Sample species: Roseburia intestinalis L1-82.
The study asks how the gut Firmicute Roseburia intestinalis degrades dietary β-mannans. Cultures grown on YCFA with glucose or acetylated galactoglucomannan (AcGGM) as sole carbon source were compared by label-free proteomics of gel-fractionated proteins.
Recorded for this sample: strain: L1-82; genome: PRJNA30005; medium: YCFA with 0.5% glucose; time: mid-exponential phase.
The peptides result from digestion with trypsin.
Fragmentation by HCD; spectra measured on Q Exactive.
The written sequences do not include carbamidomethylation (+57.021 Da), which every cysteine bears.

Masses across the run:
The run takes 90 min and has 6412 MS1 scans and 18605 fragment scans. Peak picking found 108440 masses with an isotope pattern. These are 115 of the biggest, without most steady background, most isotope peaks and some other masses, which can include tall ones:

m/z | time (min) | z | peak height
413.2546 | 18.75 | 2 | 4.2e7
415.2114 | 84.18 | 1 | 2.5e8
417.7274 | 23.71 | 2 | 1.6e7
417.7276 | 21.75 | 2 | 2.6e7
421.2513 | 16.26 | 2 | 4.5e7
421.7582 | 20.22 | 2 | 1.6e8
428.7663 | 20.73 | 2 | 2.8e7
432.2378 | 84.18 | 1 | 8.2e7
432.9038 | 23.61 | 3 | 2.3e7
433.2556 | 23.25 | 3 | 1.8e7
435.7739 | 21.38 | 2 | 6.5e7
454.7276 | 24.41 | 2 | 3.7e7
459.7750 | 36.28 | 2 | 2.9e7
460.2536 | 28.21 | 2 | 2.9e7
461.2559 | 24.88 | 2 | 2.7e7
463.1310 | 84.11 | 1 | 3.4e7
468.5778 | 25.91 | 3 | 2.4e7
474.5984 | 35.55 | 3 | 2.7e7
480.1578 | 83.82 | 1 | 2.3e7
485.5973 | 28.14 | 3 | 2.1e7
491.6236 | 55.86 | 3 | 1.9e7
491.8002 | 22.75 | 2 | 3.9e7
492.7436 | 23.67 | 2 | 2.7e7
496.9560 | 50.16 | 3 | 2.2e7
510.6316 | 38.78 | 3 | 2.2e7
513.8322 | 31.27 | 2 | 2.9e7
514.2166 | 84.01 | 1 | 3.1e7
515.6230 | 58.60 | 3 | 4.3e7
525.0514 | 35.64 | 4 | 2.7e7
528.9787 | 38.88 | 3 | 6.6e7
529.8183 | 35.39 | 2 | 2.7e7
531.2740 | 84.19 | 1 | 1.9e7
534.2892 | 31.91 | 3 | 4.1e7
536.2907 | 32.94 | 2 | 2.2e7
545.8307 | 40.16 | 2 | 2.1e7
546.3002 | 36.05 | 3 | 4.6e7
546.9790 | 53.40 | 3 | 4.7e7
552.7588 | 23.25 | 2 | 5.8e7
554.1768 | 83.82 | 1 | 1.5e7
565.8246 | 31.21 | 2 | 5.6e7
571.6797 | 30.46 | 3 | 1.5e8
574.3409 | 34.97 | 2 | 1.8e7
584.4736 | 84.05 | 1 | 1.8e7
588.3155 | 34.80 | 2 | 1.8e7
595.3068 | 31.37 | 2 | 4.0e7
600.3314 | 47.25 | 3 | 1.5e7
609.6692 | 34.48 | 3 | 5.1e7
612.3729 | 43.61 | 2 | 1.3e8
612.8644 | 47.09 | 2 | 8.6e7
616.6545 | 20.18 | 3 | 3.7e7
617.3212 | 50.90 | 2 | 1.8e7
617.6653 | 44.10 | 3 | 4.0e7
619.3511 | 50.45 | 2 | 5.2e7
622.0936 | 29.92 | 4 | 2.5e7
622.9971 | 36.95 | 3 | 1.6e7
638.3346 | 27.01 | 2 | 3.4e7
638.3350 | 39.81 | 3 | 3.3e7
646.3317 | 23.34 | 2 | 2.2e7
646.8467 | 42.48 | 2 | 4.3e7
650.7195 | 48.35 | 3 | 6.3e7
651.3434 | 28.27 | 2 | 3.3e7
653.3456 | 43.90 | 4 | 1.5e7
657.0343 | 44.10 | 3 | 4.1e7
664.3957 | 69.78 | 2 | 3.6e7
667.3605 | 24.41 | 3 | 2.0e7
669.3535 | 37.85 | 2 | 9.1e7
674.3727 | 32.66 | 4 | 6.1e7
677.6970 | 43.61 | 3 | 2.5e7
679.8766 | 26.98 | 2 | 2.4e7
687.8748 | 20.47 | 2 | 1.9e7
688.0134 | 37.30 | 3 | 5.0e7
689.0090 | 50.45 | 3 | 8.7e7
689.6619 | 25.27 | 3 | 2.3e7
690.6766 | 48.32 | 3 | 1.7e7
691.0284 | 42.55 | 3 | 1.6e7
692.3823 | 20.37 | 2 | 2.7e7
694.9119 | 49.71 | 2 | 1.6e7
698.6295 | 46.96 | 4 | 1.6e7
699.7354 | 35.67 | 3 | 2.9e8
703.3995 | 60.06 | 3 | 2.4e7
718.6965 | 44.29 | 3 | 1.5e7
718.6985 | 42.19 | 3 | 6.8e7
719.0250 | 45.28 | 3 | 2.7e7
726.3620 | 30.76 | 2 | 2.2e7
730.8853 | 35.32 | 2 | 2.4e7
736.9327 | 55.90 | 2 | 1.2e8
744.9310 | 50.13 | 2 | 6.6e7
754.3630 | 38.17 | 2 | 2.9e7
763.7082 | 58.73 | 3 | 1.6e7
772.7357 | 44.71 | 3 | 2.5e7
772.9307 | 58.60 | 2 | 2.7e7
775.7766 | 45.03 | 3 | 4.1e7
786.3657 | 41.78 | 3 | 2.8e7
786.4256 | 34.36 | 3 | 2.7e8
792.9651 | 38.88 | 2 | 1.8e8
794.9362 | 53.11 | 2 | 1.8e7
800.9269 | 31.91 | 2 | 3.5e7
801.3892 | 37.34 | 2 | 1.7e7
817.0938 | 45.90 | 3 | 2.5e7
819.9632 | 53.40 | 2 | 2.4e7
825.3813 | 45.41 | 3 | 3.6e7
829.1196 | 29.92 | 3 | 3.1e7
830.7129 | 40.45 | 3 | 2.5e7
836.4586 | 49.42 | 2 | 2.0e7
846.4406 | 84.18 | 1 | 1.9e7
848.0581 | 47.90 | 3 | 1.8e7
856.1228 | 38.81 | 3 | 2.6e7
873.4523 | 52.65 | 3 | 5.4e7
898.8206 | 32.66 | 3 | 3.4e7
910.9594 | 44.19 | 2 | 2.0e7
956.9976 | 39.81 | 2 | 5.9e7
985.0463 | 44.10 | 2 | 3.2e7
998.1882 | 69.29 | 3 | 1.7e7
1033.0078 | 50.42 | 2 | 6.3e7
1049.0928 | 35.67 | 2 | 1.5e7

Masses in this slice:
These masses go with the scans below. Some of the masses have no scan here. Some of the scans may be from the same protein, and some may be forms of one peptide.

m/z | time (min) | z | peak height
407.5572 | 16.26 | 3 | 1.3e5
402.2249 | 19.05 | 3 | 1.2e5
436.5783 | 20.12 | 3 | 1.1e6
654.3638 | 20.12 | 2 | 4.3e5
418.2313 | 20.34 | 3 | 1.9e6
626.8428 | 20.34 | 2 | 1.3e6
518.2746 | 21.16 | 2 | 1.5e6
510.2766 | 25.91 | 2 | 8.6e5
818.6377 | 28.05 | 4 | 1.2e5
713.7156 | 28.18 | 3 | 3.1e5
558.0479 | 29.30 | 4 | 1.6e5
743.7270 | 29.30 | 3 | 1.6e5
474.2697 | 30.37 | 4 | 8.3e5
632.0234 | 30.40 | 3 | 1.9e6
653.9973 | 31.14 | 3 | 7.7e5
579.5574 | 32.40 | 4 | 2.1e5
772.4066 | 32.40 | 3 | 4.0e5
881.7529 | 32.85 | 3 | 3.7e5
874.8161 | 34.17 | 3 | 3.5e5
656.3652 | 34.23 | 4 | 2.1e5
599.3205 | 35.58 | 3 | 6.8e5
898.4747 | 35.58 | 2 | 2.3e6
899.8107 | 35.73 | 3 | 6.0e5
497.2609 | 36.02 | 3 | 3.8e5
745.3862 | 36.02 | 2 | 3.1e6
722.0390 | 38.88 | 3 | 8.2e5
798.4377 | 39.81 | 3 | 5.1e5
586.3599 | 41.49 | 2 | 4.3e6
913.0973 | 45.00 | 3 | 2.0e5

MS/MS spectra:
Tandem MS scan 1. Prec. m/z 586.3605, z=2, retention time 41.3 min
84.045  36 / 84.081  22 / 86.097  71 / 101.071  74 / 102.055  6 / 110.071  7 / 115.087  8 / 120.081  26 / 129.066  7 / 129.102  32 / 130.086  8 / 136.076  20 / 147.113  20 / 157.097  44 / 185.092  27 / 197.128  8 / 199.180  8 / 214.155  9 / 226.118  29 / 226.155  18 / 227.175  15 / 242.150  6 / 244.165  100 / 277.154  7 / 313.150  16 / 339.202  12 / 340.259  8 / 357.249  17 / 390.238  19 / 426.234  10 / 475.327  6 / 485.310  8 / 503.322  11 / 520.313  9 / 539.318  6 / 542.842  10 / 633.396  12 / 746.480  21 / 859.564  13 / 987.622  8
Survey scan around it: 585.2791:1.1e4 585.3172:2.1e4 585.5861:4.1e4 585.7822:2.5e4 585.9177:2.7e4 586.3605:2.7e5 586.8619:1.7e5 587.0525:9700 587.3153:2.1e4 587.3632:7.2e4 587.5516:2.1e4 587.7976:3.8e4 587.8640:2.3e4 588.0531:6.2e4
Best candidate: SPQIILYLPK
Conf.: 99%
Interpreted peaks: Q-NH3 immonium = 84.045, K-NH3 immonium = 84.081, L/I immonium = 86.097, Q immonium = 101.071, y1-H2O = 129.102, y1-NH3 = 130.086, Y immonium = 136.076, y1 = 147.113, a2 = 157.097, b2 = 185.092, internal II-CO = 199.180, internal QI-CO = 214.155, internal PQ = 226.118, y2-H2O = 226.155, internal II = 227.175, internal QI = 242.150, y2 = 244.165, internal LY = 277.154, b3 = 313.150, internal PQI = 339.202, internal IIL = 340.259, y3 = 357.249, internal ILY = 390.238, b4 = 426.234, internal IILY = 503.322, y4 = 520.313, b5 = 539.318, y9++ = 542.842, y5 = 633.396, y6 = 746.480, y7 = 859.564, y8 = 987.622

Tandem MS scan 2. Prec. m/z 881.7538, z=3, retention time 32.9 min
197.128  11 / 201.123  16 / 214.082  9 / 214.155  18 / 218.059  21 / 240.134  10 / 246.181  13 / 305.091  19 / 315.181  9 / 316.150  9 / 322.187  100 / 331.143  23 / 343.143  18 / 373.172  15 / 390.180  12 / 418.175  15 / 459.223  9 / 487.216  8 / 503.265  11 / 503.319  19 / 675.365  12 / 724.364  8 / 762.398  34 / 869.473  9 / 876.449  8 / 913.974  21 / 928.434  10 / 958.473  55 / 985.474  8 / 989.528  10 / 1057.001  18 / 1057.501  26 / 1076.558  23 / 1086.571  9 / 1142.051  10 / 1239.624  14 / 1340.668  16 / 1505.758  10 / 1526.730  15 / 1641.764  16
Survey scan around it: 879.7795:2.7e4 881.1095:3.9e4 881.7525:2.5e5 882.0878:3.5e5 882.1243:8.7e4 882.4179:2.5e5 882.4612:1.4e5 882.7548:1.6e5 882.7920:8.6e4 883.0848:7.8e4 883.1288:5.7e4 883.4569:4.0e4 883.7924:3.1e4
Best candidate: LSCGLGSIDVDGETYSNISGDKEVK
Conf.: 99%
Interpreted peaks: b2 = 201.123, y2 = 246.181, internal SCG = 305.091, internal SID = 316.150, internal CGL = 331.143, b3-H2O = 343.143, internal DKE = 373.172, a4 = 390.180, b4 = 418.175, y4 = 503.319, y6 = 675.365, y7 = 762.398, y17++ = 928.434, y9 = 989.528, y20++ = 1057.001, y20++ 13C = 1057.501, y10 = 1076.558, y22++ = 1142.051, y11 = 1239.624, y12 = 1340.668, y14 = 1526.730, y15 = 1641.764

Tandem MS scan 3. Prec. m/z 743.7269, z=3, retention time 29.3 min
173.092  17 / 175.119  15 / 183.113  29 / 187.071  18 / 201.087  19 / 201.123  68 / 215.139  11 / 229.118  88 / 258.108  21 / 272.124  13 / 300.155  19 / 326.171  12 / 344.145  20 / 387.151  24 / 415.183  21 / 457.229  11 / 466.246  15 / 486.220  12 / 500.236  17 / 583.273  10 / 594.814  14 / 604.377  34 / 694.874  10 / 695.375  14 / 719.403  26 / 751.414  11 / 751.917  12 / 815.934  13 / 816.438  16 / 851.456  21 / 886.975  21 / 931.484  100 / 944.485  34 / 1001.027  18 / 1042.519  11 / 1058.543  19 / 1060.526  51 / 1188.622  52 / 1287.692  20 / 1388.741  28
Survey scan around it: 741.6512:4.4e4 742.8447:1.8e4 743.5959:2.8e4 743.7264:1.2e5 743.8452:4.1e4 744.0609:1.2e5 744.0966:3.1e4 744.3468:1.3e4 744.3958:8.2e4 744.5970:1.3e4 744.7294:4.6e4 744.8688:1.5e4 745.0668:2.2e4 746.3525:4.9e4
Best candidate: LDIDAAEITVKEPDDSTKIR
Conf.: 99%
Interpreted peaks: internal AE-CO = 173.092, y1 = 175.119, internal DA = 187.071, internal AE = 201.087, a2 = 201.123, internal IT = 215.139, b2 = 229.118, internal DAA = 258.108, internal AAE = 272.124, internal IDA = 300.155, internal DID = 344.145, internal DAAE = 387.151, internal DIDA = 415.183, b4 = 457.229, y8++ = 466.246, y10++ = 594.814, y5 = 604.377, y12++ = 694.874, y12++ 13C = 695.375, y6 = 719.403, y13++ = 751.414, y13++ 13C = 751.917, y14++ = 815.934, y14++ 13C = 816.438, y15++ = 851.456, y16++ = 886.975, y8 = 931.484, y17++ = 944.485, y18++ = 1001.027, y9-H2O = 1042.519, y19++ = 1058.543, y9 = 1060.526, y10 = 1188.622, y11 = 1287.692, y12 = 1388.741

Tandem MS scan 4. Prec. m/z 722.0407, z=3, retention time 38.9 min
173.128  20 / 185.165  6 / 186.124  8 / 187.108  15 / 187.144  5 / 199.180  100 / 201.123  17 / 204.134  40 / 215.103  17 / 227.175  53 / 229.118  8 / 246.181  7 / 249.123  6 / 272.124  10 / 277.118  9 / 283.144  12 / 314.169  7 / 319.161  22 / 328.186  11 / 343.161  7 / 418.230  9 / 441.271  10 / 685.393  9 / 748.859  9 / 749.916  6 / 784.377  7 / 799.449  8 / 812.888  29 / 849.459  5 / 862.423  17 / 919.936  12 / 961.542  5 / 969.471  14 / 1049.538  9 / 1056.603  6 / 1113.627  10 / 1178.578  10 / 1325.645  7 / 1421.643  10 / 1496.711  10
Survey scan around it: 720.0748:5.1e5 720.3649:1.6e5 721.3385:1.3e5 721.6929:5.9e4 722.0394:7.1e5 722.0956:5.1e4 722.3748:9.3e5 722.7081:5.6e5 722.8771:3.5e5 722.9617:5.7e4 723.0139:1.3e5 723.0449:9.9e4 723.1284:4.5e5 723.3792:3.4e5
Best candidate: LIVDVGAGNFEAERFQVDGK
Conf.: 99%
Interpreted peaks: y2-H2O = 186.124, y2-NH3 = 187.108, a2 = 199.180, y2 = 204.134, internal VD = 215.103, b2 = 227.175, internal FE-CO = 249.123, internal DVG = 272.124, internal FE = 277.118, internal VDV = 314.169, y3 = 319.161, internal IVD = 328.186, internal QVD = 343.161, y4 = 418.230, b4 = 441.271, y13++ = 748.859, y14++ = 784.377, y15++ = 812.888, y7 = 849.459, y16++ = 862.423, y17++ = 919.936, y18++ = 969.471, y9 = 1049.538, y10 = 1178.578, y11 = 1325.645, y13 = 1496.711

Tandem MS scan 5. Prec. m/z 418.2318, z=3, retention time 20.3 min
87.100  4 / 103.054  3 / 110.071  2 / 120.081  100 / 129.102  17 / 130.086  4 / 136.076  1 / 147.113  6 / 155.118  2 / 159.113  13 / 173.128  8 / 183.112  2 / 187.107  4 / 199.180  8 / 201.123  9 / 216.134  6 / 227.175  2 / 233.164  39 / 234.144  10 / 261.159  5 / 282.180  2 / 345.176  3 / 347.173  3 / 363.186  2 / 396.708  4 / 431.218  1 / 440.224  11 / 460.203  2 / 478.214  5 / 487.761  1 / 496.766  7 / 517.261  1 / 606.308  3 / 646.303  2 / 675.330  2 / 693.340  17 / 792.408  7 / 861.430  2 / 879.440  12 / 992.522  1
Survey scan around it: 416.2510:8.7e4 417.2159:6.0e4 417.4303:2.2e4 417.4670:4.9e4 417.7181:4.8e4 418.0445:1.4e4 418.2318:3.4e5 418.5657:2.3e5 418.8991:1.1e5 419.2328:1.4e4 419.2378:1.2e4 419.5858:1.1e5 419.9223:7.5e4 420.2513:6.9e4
Best candidate: FILSVSKDESK
Conf.: 99%
Interpreted peaks: F immonium = 120.081, y1-H2O = 129.102, y1-NH3 = 130.086, y1 = 147.113, internal SV-CO = 159.113, internal LS-CO = 173.128, internal LS-H2O = 183.112, internal SV = 187.107, internal IL-CO = 199.180, internal LS = 201.123, y2-H2O = 216.134, internal IL = 227.175, a2 = 233.164, y2 = 234.144, b2 = 261.159, y3-H2O = 345.176, y6++ = 347.173, y3 = 363.186, y7++ = 396.708, y8-H2O++ = 431.218, y8++ = 440.224, y4-H2O = 460.203, y4 = 478.214, y9-H2O++ = 487.761, y9++ = 496.766, y5 = 606.308, y6-H2O = 675.330, y6 = 693.340, y7 = 792.408, y8-H2O = 861.430, y8 = 879.440, y9 = 992.522

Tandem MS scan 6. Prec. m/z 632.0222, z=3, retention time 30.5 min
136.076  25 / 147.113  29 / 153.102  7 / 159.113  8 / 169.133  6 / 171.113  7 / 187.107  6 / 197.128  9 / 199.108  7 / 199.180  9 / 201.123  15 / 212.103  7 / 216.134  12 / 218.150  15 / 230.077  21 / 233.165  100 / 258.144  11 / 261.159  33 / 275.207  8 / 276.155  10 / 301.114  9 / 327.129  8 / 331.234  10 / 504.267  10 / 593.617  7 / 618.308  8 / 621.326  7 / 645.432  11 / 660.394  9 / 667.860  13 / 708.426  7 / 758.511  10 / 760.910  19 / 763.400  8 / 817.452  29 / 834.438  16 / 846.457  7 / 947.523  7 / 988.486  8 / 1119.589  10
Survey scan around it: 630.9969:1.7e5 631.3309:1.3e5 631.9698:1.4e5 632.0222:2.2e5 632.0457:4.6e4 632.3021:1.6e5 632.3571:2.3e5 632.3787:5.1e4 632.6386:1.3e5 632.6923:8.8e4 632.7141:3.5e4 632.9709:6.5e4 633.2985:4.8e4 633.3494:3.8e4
Against scan 5, the neutral mass is about 641.37 Da heavier. Recurring here: that scan's b2 and y1. Moved by the same mass, divided by the ion's charge: scan 5's y4 to 1119.589 (y10 here), y6++ to 667.860 (y12++ here), y8++ to 760.910 (y14++ here), y9++ to 817.452 (y15++ here).
Best candidate: FILSVSKDESKLTDIAK
Conf.: 99%
Interpreted peaks: y1 = 147.113, internal SV-CO = 159.113, internal SV = 187.107, y2-NH3 = 201.123, internal SK = 216.134, y2 = 218.150, a2 = 233.165, b2 = 261.159, y3 = 331.234, y6 = 660.394, y12++ = 667.860, y14++ = 760.910, y15++ = 817.452, precursor++ = 947.523, y10 = 1119.589

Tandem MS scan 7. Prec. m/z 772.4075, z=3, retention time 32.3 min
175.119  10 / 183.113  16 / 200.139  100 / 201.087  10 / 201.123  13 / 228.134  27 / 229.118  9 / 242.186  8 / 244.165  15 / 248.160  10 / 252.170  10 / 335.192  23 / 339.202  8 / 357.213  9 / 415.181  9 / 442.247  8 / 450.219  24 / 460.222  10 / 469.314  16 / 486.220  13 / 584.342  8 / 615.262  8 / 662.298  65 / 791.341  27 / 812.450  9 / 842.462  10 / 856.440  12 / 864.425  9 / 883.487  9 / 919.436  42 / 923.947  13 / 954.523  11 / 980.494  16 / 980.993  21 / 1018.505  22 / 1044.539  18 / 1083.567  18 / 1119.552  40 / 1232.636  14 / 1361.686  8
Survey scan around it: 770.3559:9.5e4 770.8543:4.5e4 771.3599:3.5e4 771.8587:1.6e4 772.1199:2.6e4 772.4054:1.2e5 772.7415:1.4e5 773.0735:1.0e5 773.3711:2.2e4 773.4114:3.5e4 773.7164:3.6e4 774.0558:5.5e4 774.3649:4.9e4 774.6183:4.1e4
Best candidate: NIKLDIDAAEITVKEPDDSTK
Conf.: 99%
Interpreted peaks: internal TV-H2O = 183.113, a2 = 200.139, internal AE = 201.087, internal TV = 201.123, b2 = 228.134, internal LD = 229.118, internal IK = 242.186, y2 = 248.160, y3 = 335.192, b3-NH3 = 339.202, internal KLD = 357.213, internal DIDA = 415.181, b8++ = 442.247, y4 = 450.219, y8++ = 460.222, b4 = 469.314, b5 = 584.342, y6 = 662.298, y7 = 791.341, b7 = 812.450, b8 = 883.487, y8 = 919.436, y17++ = 923.947, b9 = 954.523, y18++ = 980.494, y18++ 13C = 980.993, y9 = 1018.505, y19++ = 1044.539, b10 = 1083.567, y10 = 1119.552, y11 = 1232.636, y12 = 1361.686

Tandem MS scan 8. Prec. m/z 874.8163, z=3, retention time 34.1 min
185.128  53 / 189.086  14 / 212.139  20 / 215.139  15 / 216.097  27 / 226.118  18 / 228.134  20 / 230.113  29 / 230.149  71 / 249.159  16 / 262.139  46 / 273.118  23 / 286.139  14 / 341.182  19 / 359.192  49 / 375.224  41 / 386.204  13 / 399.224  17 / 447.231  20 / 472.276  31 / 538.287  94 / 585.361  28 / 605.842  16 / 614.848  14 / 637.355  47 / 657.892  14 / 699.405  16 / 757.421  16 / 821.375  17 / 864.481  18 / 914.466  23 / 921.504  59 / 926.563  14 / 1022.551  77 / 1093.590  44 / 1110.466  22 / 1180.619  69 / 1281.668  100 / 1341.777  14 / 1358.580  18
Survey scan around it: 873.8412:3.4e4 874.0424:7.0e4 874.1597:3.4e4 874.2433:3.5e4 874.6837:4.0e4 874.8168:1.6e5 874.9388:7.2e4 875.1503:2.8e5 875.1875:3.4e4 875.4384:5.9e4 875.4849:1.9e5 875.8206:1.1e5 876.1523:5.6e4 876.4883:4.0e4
Best candidate: TKELLNKVNTSITSATGNIVYLDK
Conf.: 99%
Interpreted peaks: internal TS = 189.086, b2-H2O = 212.139, internal IT = 215.139, internal NT = 216.097, internal LN = 228.134, internal ATG = 230.113, b2 = 230.149, y2 = 262.139, internal TGN = 273.118, b3-H2O = 341.182, b3 = 359.192, y3 = 375.224, internal TGNI = 386.204, b4 = 472.276, y4 = 538.287, b5 = 585.361, b11-H2O++ = 605.842, b11++ = 614.848, y5 = 637.355, b6 = 699.405, y7 = 864.481, y8 = 921.504, b8 = 926.563, y9 = 1022.551, y10 = 1093.590, y11 = 1180.619, y12 = 1281.668, b12 = 1341.777

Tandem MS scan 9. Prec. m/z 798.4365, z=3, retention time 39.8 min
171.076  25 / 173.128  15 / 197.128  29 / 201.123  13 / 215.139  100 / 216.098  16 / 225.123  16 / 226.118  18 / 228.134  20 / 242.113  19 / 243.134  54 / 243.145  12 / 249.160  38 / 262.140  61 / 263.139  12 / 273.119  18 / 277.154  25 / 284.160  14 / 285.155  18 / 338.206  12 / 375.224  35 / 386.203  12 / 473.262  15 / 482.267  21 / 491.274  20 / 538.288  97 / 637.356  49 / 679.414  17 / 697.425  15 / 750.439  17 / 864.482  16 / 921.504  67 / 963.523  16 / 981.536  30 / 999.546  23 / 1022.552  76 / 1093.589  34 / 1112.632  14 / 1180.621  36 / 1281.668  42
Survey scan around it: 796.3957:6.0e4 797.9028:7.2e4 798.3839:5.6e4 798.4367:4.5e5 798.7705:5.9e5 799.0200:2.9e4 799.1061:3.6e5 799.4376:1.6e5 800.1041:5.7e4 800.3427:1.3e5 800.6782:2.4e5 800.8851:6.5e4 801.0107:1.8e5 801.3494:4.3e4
Relative to scan 8, the neutral mass is about 229.14 Da lighter. Shared peaks include scan 8's y4, y5, y7, y8, y9, y10, y11 and y12. Shifted by that mass: that scan's b4 to 243.134 (b2 here), b8 to 697.425 (b6 here), b12 to 1112.632 (b10 here).
Best candidate: ELLNKVNTSITSATGNIVYLDK
Conf.: 99%
Interpreted peaks: internal SI-CO = 173.128, internal SI = 201.123, a2 = 215.139, internal NT = 216.098, b2-H2O = 225.123, internal LN = 228.134, b2 = 243.134, internal NK = 243.145, internal YL-CO = 249.160, y2 = 262.140, internal VY = 263.139, internal TGN = 273.119, internal YL = 277.154, internal GNI = 285.155, b3-H2O = 338.206, y3 = 375.224, internal TGNI = 386.203, b9-H2O++ = 491.274, y4 = 538.288, y5 = 637.356, b6-H2O = 679.414, b6 = 697.425, y6 = 750.439, y7 = 864.482, y8 = 921.504, b9-H2O = 981.536, b9 = 999.546, y9 = 1022.552, y10 = 1093.589, b10 = 1112.632, y11 = 1180.621, y12 = 1281.668

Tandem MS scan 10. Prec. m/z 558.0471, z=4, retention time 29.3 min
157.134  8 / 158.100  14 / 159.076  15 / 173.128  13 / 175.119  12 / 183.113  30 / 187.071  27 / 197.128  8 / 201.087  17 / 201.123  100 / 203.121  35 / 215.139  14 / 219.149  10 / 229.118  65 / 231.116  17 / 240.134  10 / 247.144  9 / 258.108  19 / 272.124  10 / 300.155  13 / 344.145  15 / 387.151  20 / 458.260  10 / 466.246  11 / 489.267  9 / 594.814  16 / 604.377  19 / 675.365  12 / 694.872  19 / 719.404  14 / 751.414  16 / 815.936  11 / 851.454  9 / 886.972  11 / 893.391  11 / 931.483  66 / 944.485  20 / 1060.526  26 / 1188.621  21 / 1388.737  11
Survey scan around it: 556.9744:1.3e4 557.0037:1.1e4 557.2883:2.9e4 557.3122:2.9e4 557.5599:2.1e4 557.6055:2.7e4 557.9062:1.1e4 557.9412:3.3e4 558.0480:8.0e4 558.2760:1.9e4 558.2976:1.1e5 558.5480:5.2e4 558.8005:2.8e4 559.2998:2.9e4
The same neutral mass as scan 3, at another charge and at about the same time. Shared peaks include scan 3's y10++, y12, y12++, y13++, y14++, y15++, y16++ and y17++.
Best candidate: LDIDAAEITVKEPDDSTKIR
Conf.: 99%
Interpreted peaks: internal DA-CO = 159.076, y1 = 175.119, internal DA = 187.071, internal IT-H2O = 197.128, internal AE = 201.087, a2 = 201.123, internal IT = 215.139, b2 = 229.118, internal DAA = 258.108, internal AAE = 272.124, internal IDA = 300.155, internal DID = 344.145, internal DAAE = 387.151, internal TVKE = 458.260, y8++ = 466.246, y10++ = 594.814, y5 = 604.377, y12++ = 694.872, y6 = 719.404, y13++ = 751.414, y14++ = 815.936, y15++ = 851.454, y16++ = 886.972, y8 = 931.483, y17++ = 944.485, y9 = 1060.526, y10 = 1188.621, y12 = 1388.737

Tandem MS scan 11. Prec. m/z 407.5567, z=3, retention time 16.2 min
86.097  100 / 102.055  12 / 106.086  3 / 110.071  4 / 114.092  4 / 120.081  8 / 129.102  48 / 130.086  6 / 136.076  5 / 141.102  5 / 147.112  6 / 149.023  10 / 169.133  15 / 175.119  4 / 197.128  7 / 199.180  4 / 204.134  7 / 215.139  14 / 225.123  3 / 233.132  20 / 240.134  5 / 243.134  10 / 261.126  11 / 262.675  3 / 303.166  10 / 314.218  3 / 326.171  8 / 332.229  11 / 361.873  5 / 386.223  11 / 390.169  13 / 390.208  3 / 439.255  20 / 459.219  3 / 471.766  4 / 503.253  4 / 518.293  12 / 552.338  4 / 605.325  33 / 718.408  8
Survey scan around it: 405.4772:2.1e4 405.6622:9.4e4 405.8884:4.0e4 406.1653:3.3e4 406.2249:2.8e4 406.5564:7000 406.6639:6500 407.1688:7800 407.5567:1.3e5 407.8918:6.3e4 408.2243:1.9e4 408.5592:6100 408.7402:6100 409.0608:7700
Best candidate: M[Oxidation]IEIISGEKGK
Conf.: 99%
Interpreted peaks: L/I immonium = 86.097, E immonium = 102.055, y1-H2O = 129.102, y1-NH3 = 130.086, y1 = 147.112, b2-CH4SO = 197.128, y2 = 204.134, internal IE-CO = 215.139, internal IE-H2O = 225.123, a2 = 233.132, internal IE = 243.134, b2 = 261.126, y6++ = 303.166, y3-H2O = 314.218, b3-CH4SO = 326.171, y3 = 332.229, precursor-CH4SO+++ = 386.223, b3 = 390.169, b4-CH4SO = 439.255, y9-H2O++ = 471.766, b4 = 503.253, y5 = 518.293, b5-CH4SO = 552.338, y6 = 605.325, y7 = 718.408

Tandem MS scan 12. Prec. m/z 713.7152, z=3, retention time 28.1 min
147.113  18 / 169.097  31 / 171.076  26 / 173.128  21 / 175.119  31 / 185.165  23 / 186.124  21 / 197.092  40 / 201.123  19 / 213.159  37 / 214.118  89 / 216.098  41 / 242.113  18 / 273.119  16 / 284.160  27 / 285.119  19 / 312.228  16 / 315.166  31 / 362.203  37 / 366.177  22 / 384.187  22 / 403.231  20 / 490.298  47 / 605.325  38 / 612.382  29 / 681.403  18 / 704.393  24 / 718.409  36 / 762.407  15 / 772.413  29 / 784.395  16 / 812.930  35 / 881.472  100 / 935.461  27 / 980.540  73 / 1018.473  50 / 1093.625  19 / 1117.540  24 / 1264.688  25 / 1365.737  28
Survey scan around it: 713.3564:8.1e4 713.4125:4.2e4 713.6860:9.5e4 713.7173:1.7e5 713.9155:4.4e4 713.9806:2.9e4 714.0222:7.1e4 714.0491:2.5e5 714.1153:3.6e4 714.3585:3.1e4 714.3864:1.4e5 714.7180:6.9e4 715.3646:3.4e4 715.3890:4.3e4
Best candidate: VNTSITSATGNIVYLDKSQK
Conf.: 99%
Interpreted peaks: y1 = 147.113, internal SI-CO = 173.128, internal IV-CO = 185.165, a2 = 186.124, b2-NH3 = 197.092, internal SI = 201.123, internal IV = 213.159, b2 = 214.118, internal NT = 216.098, internal TGN = 273.119, b3 = 315.166, y3 = 362.203, b4-H2O = 384.187, y4 = 490.298, y5 = 605.325, y6 = 718.409, y14++ = 762.407, y15++ = 812.930, y7 = 881.472, y8 = 980.540, y9 = 1093.625, y11 = 1264.688, y12 = 1365.737

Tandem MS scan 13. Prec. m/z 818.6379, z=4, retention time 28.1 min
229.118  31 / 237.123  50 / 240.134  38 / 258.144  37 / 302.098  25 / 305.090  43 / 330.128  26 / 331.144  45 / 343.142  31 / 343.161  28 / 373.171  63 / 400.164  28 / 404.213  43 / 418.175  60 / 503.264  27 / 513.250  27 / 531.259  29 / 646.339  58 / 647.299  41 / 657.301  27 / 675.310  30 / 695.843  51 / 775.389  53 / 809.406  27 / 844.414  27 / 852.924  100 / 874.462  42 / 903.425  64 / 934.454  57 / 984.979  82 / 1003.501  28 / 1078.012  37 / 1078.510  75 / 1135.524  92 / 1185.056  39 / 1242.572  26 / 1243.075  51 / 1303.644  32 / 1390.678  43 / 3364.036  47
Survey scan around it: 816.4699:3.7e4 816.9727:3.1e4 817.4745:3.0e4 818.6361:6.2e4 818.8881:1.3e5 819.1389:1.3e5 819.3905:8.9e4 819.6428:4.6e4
Compared with scan 2, the neutral mass is about 628.28 Da heavier. Recurring here: scan 2's b4. Moved by the same mass, divided by the ion's charge: scan 2's y2 to 874.462 (y8 here), y6 to 1303.644 (y12 here), y7 to 1390.678 (y13 here), y17++ to 1242.572 (y23++ here).
Best candidate: LSCGLGSIDVDGETYSNISGDKEVKNEGAEK
Conf.: 99%
Interpreted peaks: internal ID = 229.118, y2-H2O = 258.144, internal DGE = 302.098, internal SCG = 305.090, internal DVD = 330.128, internal CGL = 331.144, b3-H2O = 343.142, internal DKE = 373.171, b4-H2O = 400.164, y4 = 404.213, b4 = 418.175, a5 = 503.264, b5-H2O = 513.250, b5 = 531.259, y6 = 647.299, b7-H2O = 657.301, b7 = 675.310, y13++ = 695.843, y7 = 775.389, y15++ = 809.406, y16-NH3++ = 844.414, y16++ = 852.924, y8 = 874.462, b9 = 903.425, y17++ = 934.454, y18++ = 984.979, y9 = 1003.501, y20++ = 1078.012, y20++ 13C = 1078.510, y21++ = 1135.524, y22++ = 1185.056, y23++ = 1242.572, y23++ 13C = 1243.075, y12 = 1303.644, y13 = 1390.678

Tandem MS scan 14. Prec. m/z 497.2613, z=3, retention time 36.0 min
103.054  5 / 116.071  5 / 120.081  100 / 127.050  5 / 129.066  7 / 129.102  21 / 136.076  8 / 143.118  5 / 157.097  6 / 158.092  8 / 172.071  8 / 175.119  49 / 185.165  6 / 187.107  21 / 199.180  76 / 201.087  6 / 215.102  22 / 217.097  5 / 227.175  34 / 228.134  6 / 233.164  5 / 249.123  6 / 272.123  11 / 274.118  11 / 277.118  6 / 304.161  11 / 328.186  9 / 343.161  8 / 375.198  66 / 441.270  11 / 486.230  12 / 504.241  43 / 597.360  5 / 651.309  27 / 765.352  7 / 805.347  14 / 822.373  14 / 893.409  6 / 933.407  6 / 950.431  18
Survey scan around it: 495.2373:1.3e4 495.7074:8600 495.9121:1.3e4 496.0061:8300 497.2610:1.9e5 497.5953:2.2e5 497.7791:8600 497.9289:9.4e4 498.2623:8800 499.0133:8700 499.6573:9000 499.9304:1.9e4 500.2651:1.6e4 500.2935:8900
Relative to scan 4, this peptide measures about 674.34 Da lighter. The peaks in common include that scan's b2 and b4. Moved by the same mass: that scan's y7 to 175.119 (y1 here), y9 to 375.198 (y3 here), y10 to 504.241 (y4 here), y11 to 651.309 (y5 here), y13 to 822.373 (y7 here).
Best candidate: LIVDVGAGNFEAER
Conf.: 99%
Interpreted peaks: F immonium = 120.081, internal GA = 129.066, internal VG-CO = 129.102, internal VG = 157.097, y1-NH3 = 158.092, internal GN = 172.071, y1 = 175.119, internal VD-CO = 187.107, a2 = 199.180, internal EA = 201.087, internal VD = 215.102, b2 = 227.175, internal VGA = 228.134, internal FE-CO = 249.123, internal DVG = 272.123, internal FE = 277.118, y2 = 304.161, internal IVD = 328.186, internal DVGA = 343.161, y3 = 375.198, b4 = 441.270, y4-H2O = 486.230, y4 = 504.241, b6 = 597.360, y5 = 651.309, y6 = 765.352, y7-NH3 = 805.347, y7 = 822.373, y8 = 893.409, y9-NH3 = 933.407, y9 = 950.431

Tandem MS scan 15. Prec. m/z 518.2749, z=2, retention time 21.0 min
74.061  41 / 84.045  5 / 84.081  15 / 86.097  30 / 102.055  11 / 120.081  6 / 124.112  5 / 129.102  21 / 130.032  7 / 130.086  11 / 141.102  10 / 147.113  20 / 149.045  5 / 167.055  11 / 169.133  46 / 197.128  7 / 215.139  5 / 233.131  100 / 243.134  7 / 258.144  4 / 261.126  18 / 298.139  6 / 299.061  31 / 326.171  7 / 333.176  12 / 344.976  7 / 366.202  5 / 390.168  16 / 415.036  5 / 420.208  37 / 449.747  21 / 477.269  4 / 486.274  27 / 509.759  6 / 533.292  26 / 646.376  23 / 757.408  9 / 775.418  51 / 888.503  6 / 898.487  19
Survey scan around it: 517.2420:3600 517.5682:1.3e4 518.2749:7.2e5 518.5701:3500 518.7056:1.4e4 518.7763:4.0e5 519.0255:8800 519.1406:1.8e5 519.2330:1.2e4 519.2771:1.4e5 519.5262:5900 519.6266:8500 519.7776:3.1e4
Relative to scan 11, this peptide measures about 185.11 Da lighter. Recurring here: that scan's b2, b3 and y1. Moved by the same mass: that scan's y5 to 333.176 (y3 here), y6 to 420.208 (y4 here), y7 to 533.292 (y5 here).
Best candidate: M[Oxidation]IEIISGEK
Conf.: 99%
Interpreted peaks: E-H2O immonium = 84.045, K-NH3 immonium = 84.081, L/I immonium = 86.097, E immonium = 102.055, y1-H2O = 129.102, y1-NH3 = 130.086, y1 = 147.113, b2-CH4SO = 197.128, internal IE-CO = 215.139, a2 = 233.131, internal IE = 243.134, y2-H2O = 258.144, b2 = 261.126, b3-CH4SO = 326.171, y3 = 333.176, b3 = 390.168, y4 = 420.208, precursor-CH4SO++ = 486.274, precursor-NH3++ = 509.759, y5 = 533.292, y6 = 646.376, y7-H2O = 757.408, y7 = 775.418, y8 = 888.503

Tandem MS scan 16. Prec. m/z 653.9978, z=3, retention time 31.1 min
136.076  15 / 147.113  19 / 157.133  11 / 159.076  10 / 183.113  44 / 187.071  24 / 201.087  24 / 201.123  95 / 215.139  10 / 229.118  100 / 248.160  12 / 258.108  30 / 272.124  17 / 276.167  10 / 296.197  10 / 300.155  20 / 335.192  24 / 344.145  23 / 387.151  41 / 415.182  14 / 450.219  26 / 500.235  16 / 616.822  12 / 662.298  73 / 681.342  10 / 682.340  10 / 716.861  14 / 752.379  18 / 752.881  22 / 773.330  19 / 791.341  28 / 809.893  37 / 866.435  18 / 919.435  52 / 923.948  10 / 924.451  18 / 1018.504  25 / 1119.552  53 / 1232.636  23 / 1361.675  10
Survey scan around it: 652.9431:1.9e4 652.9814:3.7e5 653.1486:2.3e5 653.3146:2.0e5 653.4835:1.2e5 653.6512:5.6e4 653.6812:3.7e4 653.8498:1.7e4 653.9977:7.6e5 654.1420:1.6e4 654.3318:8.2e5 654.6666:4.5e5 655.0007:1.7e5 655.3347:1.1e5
Relative to scan 3, this peptide measures about 269.19 Da lighter. The peaks in common include scan 3's b2. Moved by the same mass: that scan's y5 to 335.192 (y3 here), y6 to 450.219 (y4 here), y8 to 662.298 (y6 here), y9 to 791.341 (y7 here), y10 to 919.435 (y8 here).
Best candidate: LDIDAAEITVKEPDDSTK
Conf.: 99%
Interpreted peaks: y1 = 147.113, internal DA-CO = 159.076, internal DA = 187.071, internal AE = 201.087, a2 = 201.123, internal IT = 215.139, b2 = 229.118, y2 = 248.160, internal DAA = 258.108, internal AAE = 272.124, internal IDA = 300.155, y3 = 335.192, internal DID = 344.145, internal DAAE = 387.151, internal DIDA = 415.182, y4 = 450.219, y11++ = 616.822, y6 = 662.298, y12++ = 681.342, y13++ = 716.861, y14++ = 752.379, y14++ 13C = 752.881, y7-H2O = 773.330, y7 = 791.341, y15++ = 809.893, y16++ = 866.435, y8 = 919.435, y17++ = 923.948, y17++ 13C = 924.451, y9 = 1018.504, y10 = 1119.552, y11 = 1232.636, y12 = 1361.675

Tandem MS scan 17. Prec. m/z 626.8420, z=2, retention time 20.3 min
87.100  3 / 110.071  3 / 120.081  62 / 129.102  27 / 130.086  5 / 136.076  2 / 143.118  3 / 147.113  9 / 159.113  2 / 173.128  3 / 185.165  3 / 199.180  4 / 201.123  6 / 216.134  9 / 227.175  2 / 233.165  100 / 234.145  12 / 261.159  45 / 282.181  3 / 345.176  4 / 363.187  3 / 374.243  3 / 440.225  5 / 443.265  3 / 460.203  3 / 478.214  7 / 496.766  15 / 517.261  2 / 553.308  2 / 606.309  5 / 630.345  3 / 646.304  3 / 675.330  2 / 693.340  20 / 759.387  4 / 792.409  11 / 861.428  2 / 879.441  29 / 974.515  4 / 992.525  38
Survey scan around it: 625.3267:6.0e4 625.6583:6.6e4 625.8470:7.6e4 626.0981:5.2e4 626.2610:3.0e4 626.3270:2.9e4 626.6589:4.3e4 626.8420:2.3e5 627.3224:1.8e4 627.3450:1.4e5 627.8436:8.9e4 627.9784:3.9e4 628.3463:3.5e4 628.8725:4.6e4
Same neutral mass as scan 5, in a different charge state and at about the same time. Recurring here: scan 5's y4, y5, y6, y7, y8, y8++, y9 and y9++.
Best candidate: FILSVSKDESK
Conf.: 99%
Interpreted peaks: F immonium = 120.081, y1-H2O = 129.102, y1-NH3 = 130.086, y1 = 147.113, internal LS-CO = 173.128, internal IL-CO = 199.180, internal LS = 201.123, y2-H2O = 216.134, internal IL = 227.175, a2 = 233.165, y2 = 234.145, b2 = 261.159, y3-H2O = 345.176, y3 = 363.187, b3 = 374.243, y8++ = 440.225, b4-H2O = 443.265, y4-H2O = 460.203, y4 = 478.214, y9++ = 496.766, y10++ = 553.308, y5 = 606.309, y6-H2O = 675.330, y6 = 693.340, y7 = 792.409, y8-H2O = 861.428, y8 = 879.441, y9-H2O = 974.515, y9 = 992.525

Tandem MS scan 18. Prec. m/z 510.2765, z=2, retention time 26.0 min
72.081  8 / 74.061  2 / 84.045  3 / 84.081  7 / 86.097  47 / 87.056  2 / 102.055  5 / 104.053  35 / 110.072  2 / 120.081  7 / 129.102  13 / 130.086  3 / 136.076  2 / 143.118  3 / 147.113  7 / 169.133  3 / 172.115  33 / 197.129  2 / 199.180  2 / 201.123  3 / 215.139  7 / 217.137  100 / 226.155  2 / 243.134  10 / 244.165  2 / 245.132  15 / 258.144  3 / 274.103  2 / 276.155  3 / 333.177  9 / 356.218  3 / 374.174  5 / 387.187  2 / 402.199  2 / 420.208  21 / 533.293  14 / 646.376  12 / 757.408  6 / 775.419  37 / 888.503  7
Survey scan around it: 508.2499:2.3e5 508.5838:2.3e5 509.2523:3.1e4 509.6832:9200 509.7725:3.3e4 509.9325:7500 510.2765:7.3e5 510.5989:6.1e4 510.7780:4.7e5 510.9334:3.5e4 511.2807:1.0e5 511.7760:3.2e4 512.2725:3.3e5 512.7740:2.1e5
Compared with scan 15, this peptide measures about 16.00 Da lighter. Shared peaks include that scan's y1, y3, y4, y5, y6, y7 and y8. Moved by the same mass: that scan's b2 to 245.132, b3 to 374.174.
Best candidate: MIEIISGEK
Conf.: 99%
Interpreted peaks: E-H2O immonium = 84.045, K-NH3 immonium = 84.081, L/I immonium = 86.097, E immonium = 102.055, M immonium = 104.053, y1-H2O = 129.102, y1-NH3 = 130.086, y1 = 147.113, internal IS = 201.123, internal IE-CO = 215.139, a2 = 217.137, internal IE = 243.134, b2 = 245.132, y2-H2O = 258.144, internal SGE = 274.103, y2 = 276.155, y3 = 333.177, internal IEI = 356.218, b3 = 374.174, internal ISGE = 387.187, y4-H2O = 402.199, y4 = 420.208, y5 = 533.293, y6 = 646.376, y7-H2O = 757.408, y7 = 775.419, y8 = 888.503

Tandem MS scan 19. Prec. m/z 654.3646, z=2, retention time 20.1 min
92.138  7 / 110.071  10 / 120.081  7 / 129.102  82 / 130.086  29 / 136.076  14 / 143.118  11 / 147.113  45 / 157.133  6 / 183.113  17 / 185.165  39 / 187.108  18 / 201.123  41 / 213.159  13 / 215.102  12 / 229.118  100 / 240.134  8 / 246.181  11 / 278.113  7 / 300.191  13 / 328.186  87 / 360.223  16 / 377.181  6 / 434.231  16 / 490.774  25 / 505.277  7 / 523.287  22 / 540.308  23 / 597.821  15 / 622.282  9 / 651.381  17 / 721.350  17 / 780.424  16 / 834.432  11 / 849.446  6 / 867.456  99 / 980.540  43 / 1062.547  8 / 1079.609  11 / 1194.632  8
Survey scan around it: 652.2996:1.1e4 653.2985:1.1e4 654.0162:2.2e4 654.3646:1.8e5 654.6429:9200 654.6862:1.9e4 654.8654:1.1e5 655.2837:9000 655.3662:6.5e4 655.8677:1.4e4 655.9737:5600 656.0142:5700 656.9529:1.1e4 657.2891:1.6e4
Best candidate: LDVISEKYNVK
Conf.: 99%
Interpreted peaks: y1-H2O = 129.102, y1-NH3 = 130.086, Y immonium = 136.076, y1 = 147.113, internal VI-CO = 185.165, internal DV-CO = 187.108, a2 = 201.123, internal VI = 213.159, internal DV = 215.102, b2 = 229.118, y2 = 246.181, internal YN = 278.113, a3 = 300.191, b3 = 328.186, y3 = 360.223, internal YNV = 377.181, y7++ = 434.231, y8++ = 490.774, y4-H2O = 505.277, y4 = 523.287, y9++ = 540.308, y10++ = 597.821, y5 = 651.381, y6 = 780.424, y7-H2O = 849.446, y7 = 867.456, y8 = 980.540, b9 = 1062.547, y9 = 1079.609, y10 = 1194.632

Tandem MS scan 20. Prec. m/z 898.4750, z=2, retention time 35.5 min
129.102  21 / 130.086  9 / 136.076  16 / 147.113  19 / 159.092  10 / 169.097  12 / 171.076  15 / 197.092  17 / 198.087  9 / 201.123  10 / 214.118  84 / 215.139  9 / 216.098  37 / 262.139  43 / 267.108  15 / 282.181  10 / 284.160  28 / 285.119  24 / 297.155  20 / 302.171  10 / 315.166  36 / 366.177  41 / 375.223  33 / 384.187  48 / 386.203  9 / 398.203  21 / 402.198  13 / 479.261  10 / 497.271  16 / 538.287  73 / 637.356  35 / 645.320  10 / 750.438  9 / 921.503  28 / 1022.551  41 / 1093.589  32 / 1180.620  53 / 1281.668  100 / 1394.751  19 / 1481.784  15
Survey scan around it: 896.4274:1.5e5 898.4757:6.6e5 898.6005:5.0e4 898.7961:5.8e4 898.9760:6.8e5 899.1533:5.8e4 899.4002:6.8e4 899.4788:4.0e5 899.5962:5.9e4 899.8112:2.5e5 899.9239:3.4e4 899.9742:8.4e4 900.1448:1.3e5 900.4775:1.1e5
Relative to scan 12, this peptide measures about 343.19 Da lighter. The peaks in common include scan 12's b2, b3 and y1. Moved by the same mass: that scan's y5 to 262.139 (y2 here), y6 to 375.223 (y3 here), y7 to 538.287 (y4 here), y8 to 637.356 (y5 here), y9 to 750.438 (y6 here).
Best candidate: VNTSITSATGNIVYLDK
Conf.: 99%
Interpreted peaks: y1-H2O = 129.102, y1-NH3 = 130.086, Y immonium = 136.076, y1 = 147.113, b2-NH3 = 197.092, internal NT-H2O = 198.087, internal SI = 201.123, b2 = 214.118, internal IT = 215.139, internal NT = 216.098, y2 = 262.139, internal TSI-H2O = 284.160, b3-H2O = 297.155, internal TSI = 302.171, b3 = 315.166, y3 = 375.223, b4-H2O = 384.187, internal TGNI = 386.203, b4 = 402.198, b5-H2O = 497.271, y4 = 538.287, y5 = 637.356, y6 = 750.438, y8 = 921.503, y9 = 1022.551, y10 = 1093.589, y11 = 1180.620, y12 = 1281.668, y13 = 1394.751, y14 = 1481.784

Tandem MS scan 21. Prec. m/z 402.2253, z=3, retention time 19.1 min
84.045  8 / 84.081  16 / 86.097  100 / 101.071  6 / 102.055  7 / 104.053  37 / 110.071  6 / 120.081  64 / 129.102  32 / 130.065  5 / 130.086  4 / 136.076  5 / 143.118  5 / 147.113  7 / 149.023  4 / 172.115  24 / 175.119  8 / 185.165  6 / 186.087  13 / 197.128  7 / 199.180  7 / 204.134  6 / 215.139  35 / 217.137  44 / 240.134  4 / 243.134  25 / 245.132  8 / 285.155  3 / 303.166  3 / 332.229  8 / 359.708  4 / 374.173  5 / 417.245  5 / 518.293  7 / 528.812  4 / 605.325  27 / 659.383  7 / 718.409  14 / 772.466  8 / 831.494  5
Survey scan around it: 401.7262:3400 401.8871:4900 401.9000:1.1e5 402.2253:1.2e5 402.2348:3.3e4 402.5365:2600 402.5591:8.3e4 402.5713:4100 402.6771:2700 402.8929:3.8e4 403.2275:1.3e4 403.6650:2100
Against scan 11, the neutral mass is about 15.99 Da lighter. Shared peaks include that scan's y1, y2, y3, y5, y6, y6++ and y7. Moved by the same mass: that scan's b2 to 245.132, b3 to 374.173.
Best candidate: MIEIISGEKGK
Conf.: 99%
Interpreted peaks: E-H2O immonium = 84.045, K-NH3 immonium = 84.081, L/I immonium = 86.097, E immonium = 102.055, M immonium = 104.053, y1-H2O = 129.102, y1-NH3 = 130.086, y1 = 147.113, y2 = 204.134, internal IE-CO = 215.139, a2 = 217.137, internal IE = 243.134, b2 = 245.132, y6++ = 303.166, y3 = 332.229, y7++ = 359.708, b3 = 374.173, y5 = 518.293, y6 = 605.325, y7 = 718.409, y8 = 831.494

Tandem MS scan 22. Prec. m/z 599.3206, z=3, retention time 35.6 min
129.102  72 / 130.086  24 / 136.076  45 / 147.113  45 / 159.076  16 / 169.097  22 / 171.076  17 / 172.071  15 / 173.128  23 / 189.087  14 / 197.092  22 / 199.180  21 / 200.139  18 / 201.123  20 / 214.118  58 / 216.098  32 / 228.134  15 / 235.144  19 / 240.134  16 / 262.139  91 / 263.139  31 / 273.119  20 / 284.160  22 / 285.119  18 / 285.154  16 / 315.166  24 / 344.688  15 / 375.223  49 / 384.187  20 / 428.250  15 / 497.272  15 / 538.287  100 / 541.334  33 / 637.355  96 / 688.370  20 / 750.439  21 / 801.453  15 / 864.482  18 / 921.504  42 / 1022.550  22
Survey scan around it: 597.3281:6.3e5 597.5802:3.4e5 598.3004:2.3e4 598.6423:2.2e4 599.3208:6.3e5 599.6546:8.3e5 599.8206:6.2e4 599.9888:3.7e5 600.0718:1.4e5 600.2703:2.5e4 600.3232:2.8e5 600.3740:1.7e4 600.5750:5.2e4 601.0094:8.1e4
Same neutral mass as scan 20, in a different charge state and at about the same time. Recurring here: scan 20's y1, y2, y3, y4, y5, y6, y8 and y9.
Best candidate: VNTSITSATGNIVYLDK
Conf.: 99%
Interpreted peaks: y1-H2O = 129.102, y1-NH3 = 130.086, Y immonium = 136.076, y1 = 147.113, internal SA = 159.076, internal TS-H2O = 171.076, internal GN = 172.071, internal SI-CO = 173.128, internal TS = 189.087, b2-NH3 = 197.092, internal NI-CO = 200.139, internal SI = 201.123, b2 = 214.118, internal NT = 216.098, internal NI = 228.134, internal VY-CO = 235.144, y2 = 262.139, internal VY = 263.139, internal TGN = 273.119, internal GNI = 285.154, b3 = 315.166, y3 = 375.223, b4-H2O = 384.187, b5-H2O = 497.272, y4 = 538.287, y5 = 637.355, y6 = 750.439, y7 = 864.482, y8 = 921.504, y9 = 1022.550

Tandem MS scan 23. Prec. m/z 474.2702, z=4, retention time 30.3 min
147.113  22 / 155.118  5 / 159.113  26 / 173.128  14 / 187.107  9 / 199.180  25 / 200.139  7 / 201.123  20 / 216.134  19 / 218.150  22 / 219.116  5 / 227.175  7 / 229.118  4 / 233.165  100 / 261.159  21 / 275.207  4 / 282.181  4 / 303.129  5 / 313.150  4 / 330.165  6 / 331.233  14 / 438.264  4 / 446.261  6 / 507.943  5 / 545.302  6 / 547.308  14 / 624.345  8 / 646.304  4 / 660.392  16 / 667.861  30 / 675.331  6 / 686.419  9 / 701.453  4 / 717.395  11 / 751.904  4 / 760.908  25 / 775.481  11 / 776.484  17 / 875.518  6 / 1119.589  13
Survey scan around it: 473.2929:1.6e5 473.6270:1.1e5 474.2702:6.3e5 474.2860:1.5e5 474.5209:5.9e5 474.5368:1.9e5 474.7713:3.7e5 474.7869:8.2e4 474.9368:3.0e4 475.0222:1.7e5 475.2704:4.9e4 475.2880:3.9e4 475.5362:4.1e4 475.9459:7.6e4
Same neutral mass as scan 6, at another charge and at about the same time. The peaks in common include that scan's b2, y1, y2, y3, y6, y10, y12++ and y14++.
Best candidate: FILSVSKDESKLTDIAK
Conf.: 99%
Interpreted peaks: y1 = 147.113, internal SV-CO = 159.113, internal SV = 187.107, internal IL-CO = 199.180, y2-H2O = 200.139, y2-NH3 = 201.123, internal SK = 216.134, y2 = 218.150, internal IL = 227.175, internal DI = 229.118, a2 = 233.165, b2 = 261.159, internal LTD = 330.165, y3 = 331.233, y8++ = 438.264, y4 = 446.261, y15+++ = 545.302, y5 = 547.308, y11++ = 624.345, y6 = 660.392, y12++ = 667.861, y13++ = 717.395, y14-H2O++ = 751.904, y14++ = 760.908, y8 = 875.518, y10 = 1119.589

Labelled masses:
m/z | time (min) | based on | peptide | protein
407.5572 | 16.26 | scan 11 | M[Oxidation]IEIISGEKGK | Twitching motility protein PilT (C7GEA6)
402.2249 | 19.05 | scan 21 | MIEIISGEKGK | Twitching motility protein PilT (C7GEA6)
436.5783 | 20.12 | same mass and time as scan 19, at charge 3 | LDVISEKYNVK | Twitching motility protein PilT (C7GEA6)
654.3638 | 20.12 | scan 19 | LDVISEKYNVK | Twitching motility protein PilT (C7GEA6)
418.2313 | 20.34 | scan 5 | FILSVSKDESK | Twitching motility protein PilT (C7GEA6)
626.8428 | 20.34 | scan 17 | FILSVSKDESK | Twitching motility protein PilT (C7GEA6)
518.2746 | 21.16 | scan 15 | M[Oxidation]IEIISGEK | Twitching motility protein PilT (C7GEA6)
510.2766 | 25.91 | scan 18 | MIEIISGEK | Twitching motility protein PilT (C7GEA6)
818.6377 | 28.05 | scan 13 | LSCGLGSIDVDGETYSNISGDKEVKNEGAEK | DUF4097 domain-containing protein (C7G6H4)
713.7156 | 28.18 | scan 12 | VNTSITSATGNIVYLDKSQK | Twitching motility protein PilT (C7GEA6)
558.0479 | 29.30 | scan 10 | LDIDAAEITVKEPDDSTKIR | DUF4097 domain-containing protein (C7G6H4)
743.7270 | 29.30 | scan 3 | LDIDAAEITVKEPDDSTKIR | DUF4097 domain-containing protein (C7G6H4)
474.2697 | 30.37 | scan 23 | FILSVSKDESKLTDIAK | Twitching motility protein PilT (C7GEA6)
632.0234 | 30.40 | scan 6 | FILSVSKDESKLTDIAK | Twitching motility protein PilT (C7GEA6)
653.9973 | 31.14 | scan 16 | LDIDAAEITVKEPDDSTK | DUF4097 domain-containing protein (C7G6H4)
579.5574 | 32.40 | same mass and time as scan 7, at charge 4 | NIKLDIDAAEITVKEPDDSTK | DUF4097 domain-containing protein (C7G6H4)
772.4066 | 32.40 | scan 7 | NIKLDIDAAEITVKEPDDSTK | DUF4097 domain-containing protein (C7G6H4)
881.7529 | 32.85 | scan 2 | LSCGLGSIDVDGETYSNISGDKEVK | DUF4097 domain-containing protein (C7G6H4)
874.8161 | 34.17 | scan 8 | TKELLNKVNTSITSATGNIVYLDK | Twitching motility protein PilT (C7GEA6)
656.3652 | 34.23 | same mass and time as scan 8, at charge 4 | TKELLNKVNTSITSATGNIVYLDK | Twitching motility protein PilT (C7GEA6)
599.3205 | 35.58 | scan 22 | VNTSITSATGNIVYLDK | Twitching motility protein PilT (C7GEA6)
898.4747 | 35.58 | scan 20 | VNTSITSATGNIVYLDK | Twitching motility protein PilT (C7GEA6)
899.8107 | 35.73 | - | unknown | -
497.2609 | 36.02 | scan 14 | LIVDVGAGNFEAER | DUF4097 domain-containing protein (C7G6H4)
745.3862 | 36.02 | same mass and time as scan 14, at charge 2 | LIVDVGAGNFEAER | DUF4097 domain-containing protein (C7G6H4)
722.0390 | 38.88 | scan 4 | LIVDVGAGNFEAERFQVDGK | DUF4097 domain-containing protein (C7G6H4)
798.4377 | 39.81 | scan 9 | ELLNKVNTSITSATGNIVYLDK | Twitching motility protein PilT (C7GEA6)
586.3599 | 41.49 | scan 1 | SPQIILYLPK | DUF4097 domain-containing protein (C7G6H4)
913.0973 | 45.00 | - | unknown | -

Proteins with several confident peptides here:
- Scans 1, 2, 3, 4, 7, 10, 13, 14 and 16: 8 peptides of DUF4097 domain-containing protein (RIL182_01086, C7G6H4). These scans cover residues 123-145, 179-188, 216-235 and 299-329 of its 345 residues.
- Scans 5, 6, 8, 9, 11, 12, 15, 17, 18, 19, 20, 21, 22 and 23: 9 peptides of Twitching motility protein PilT (ROSINTL182_08258, C7GEA6). These scans cover residues 3-13, 16-42 and 108-135 of its 142 residues.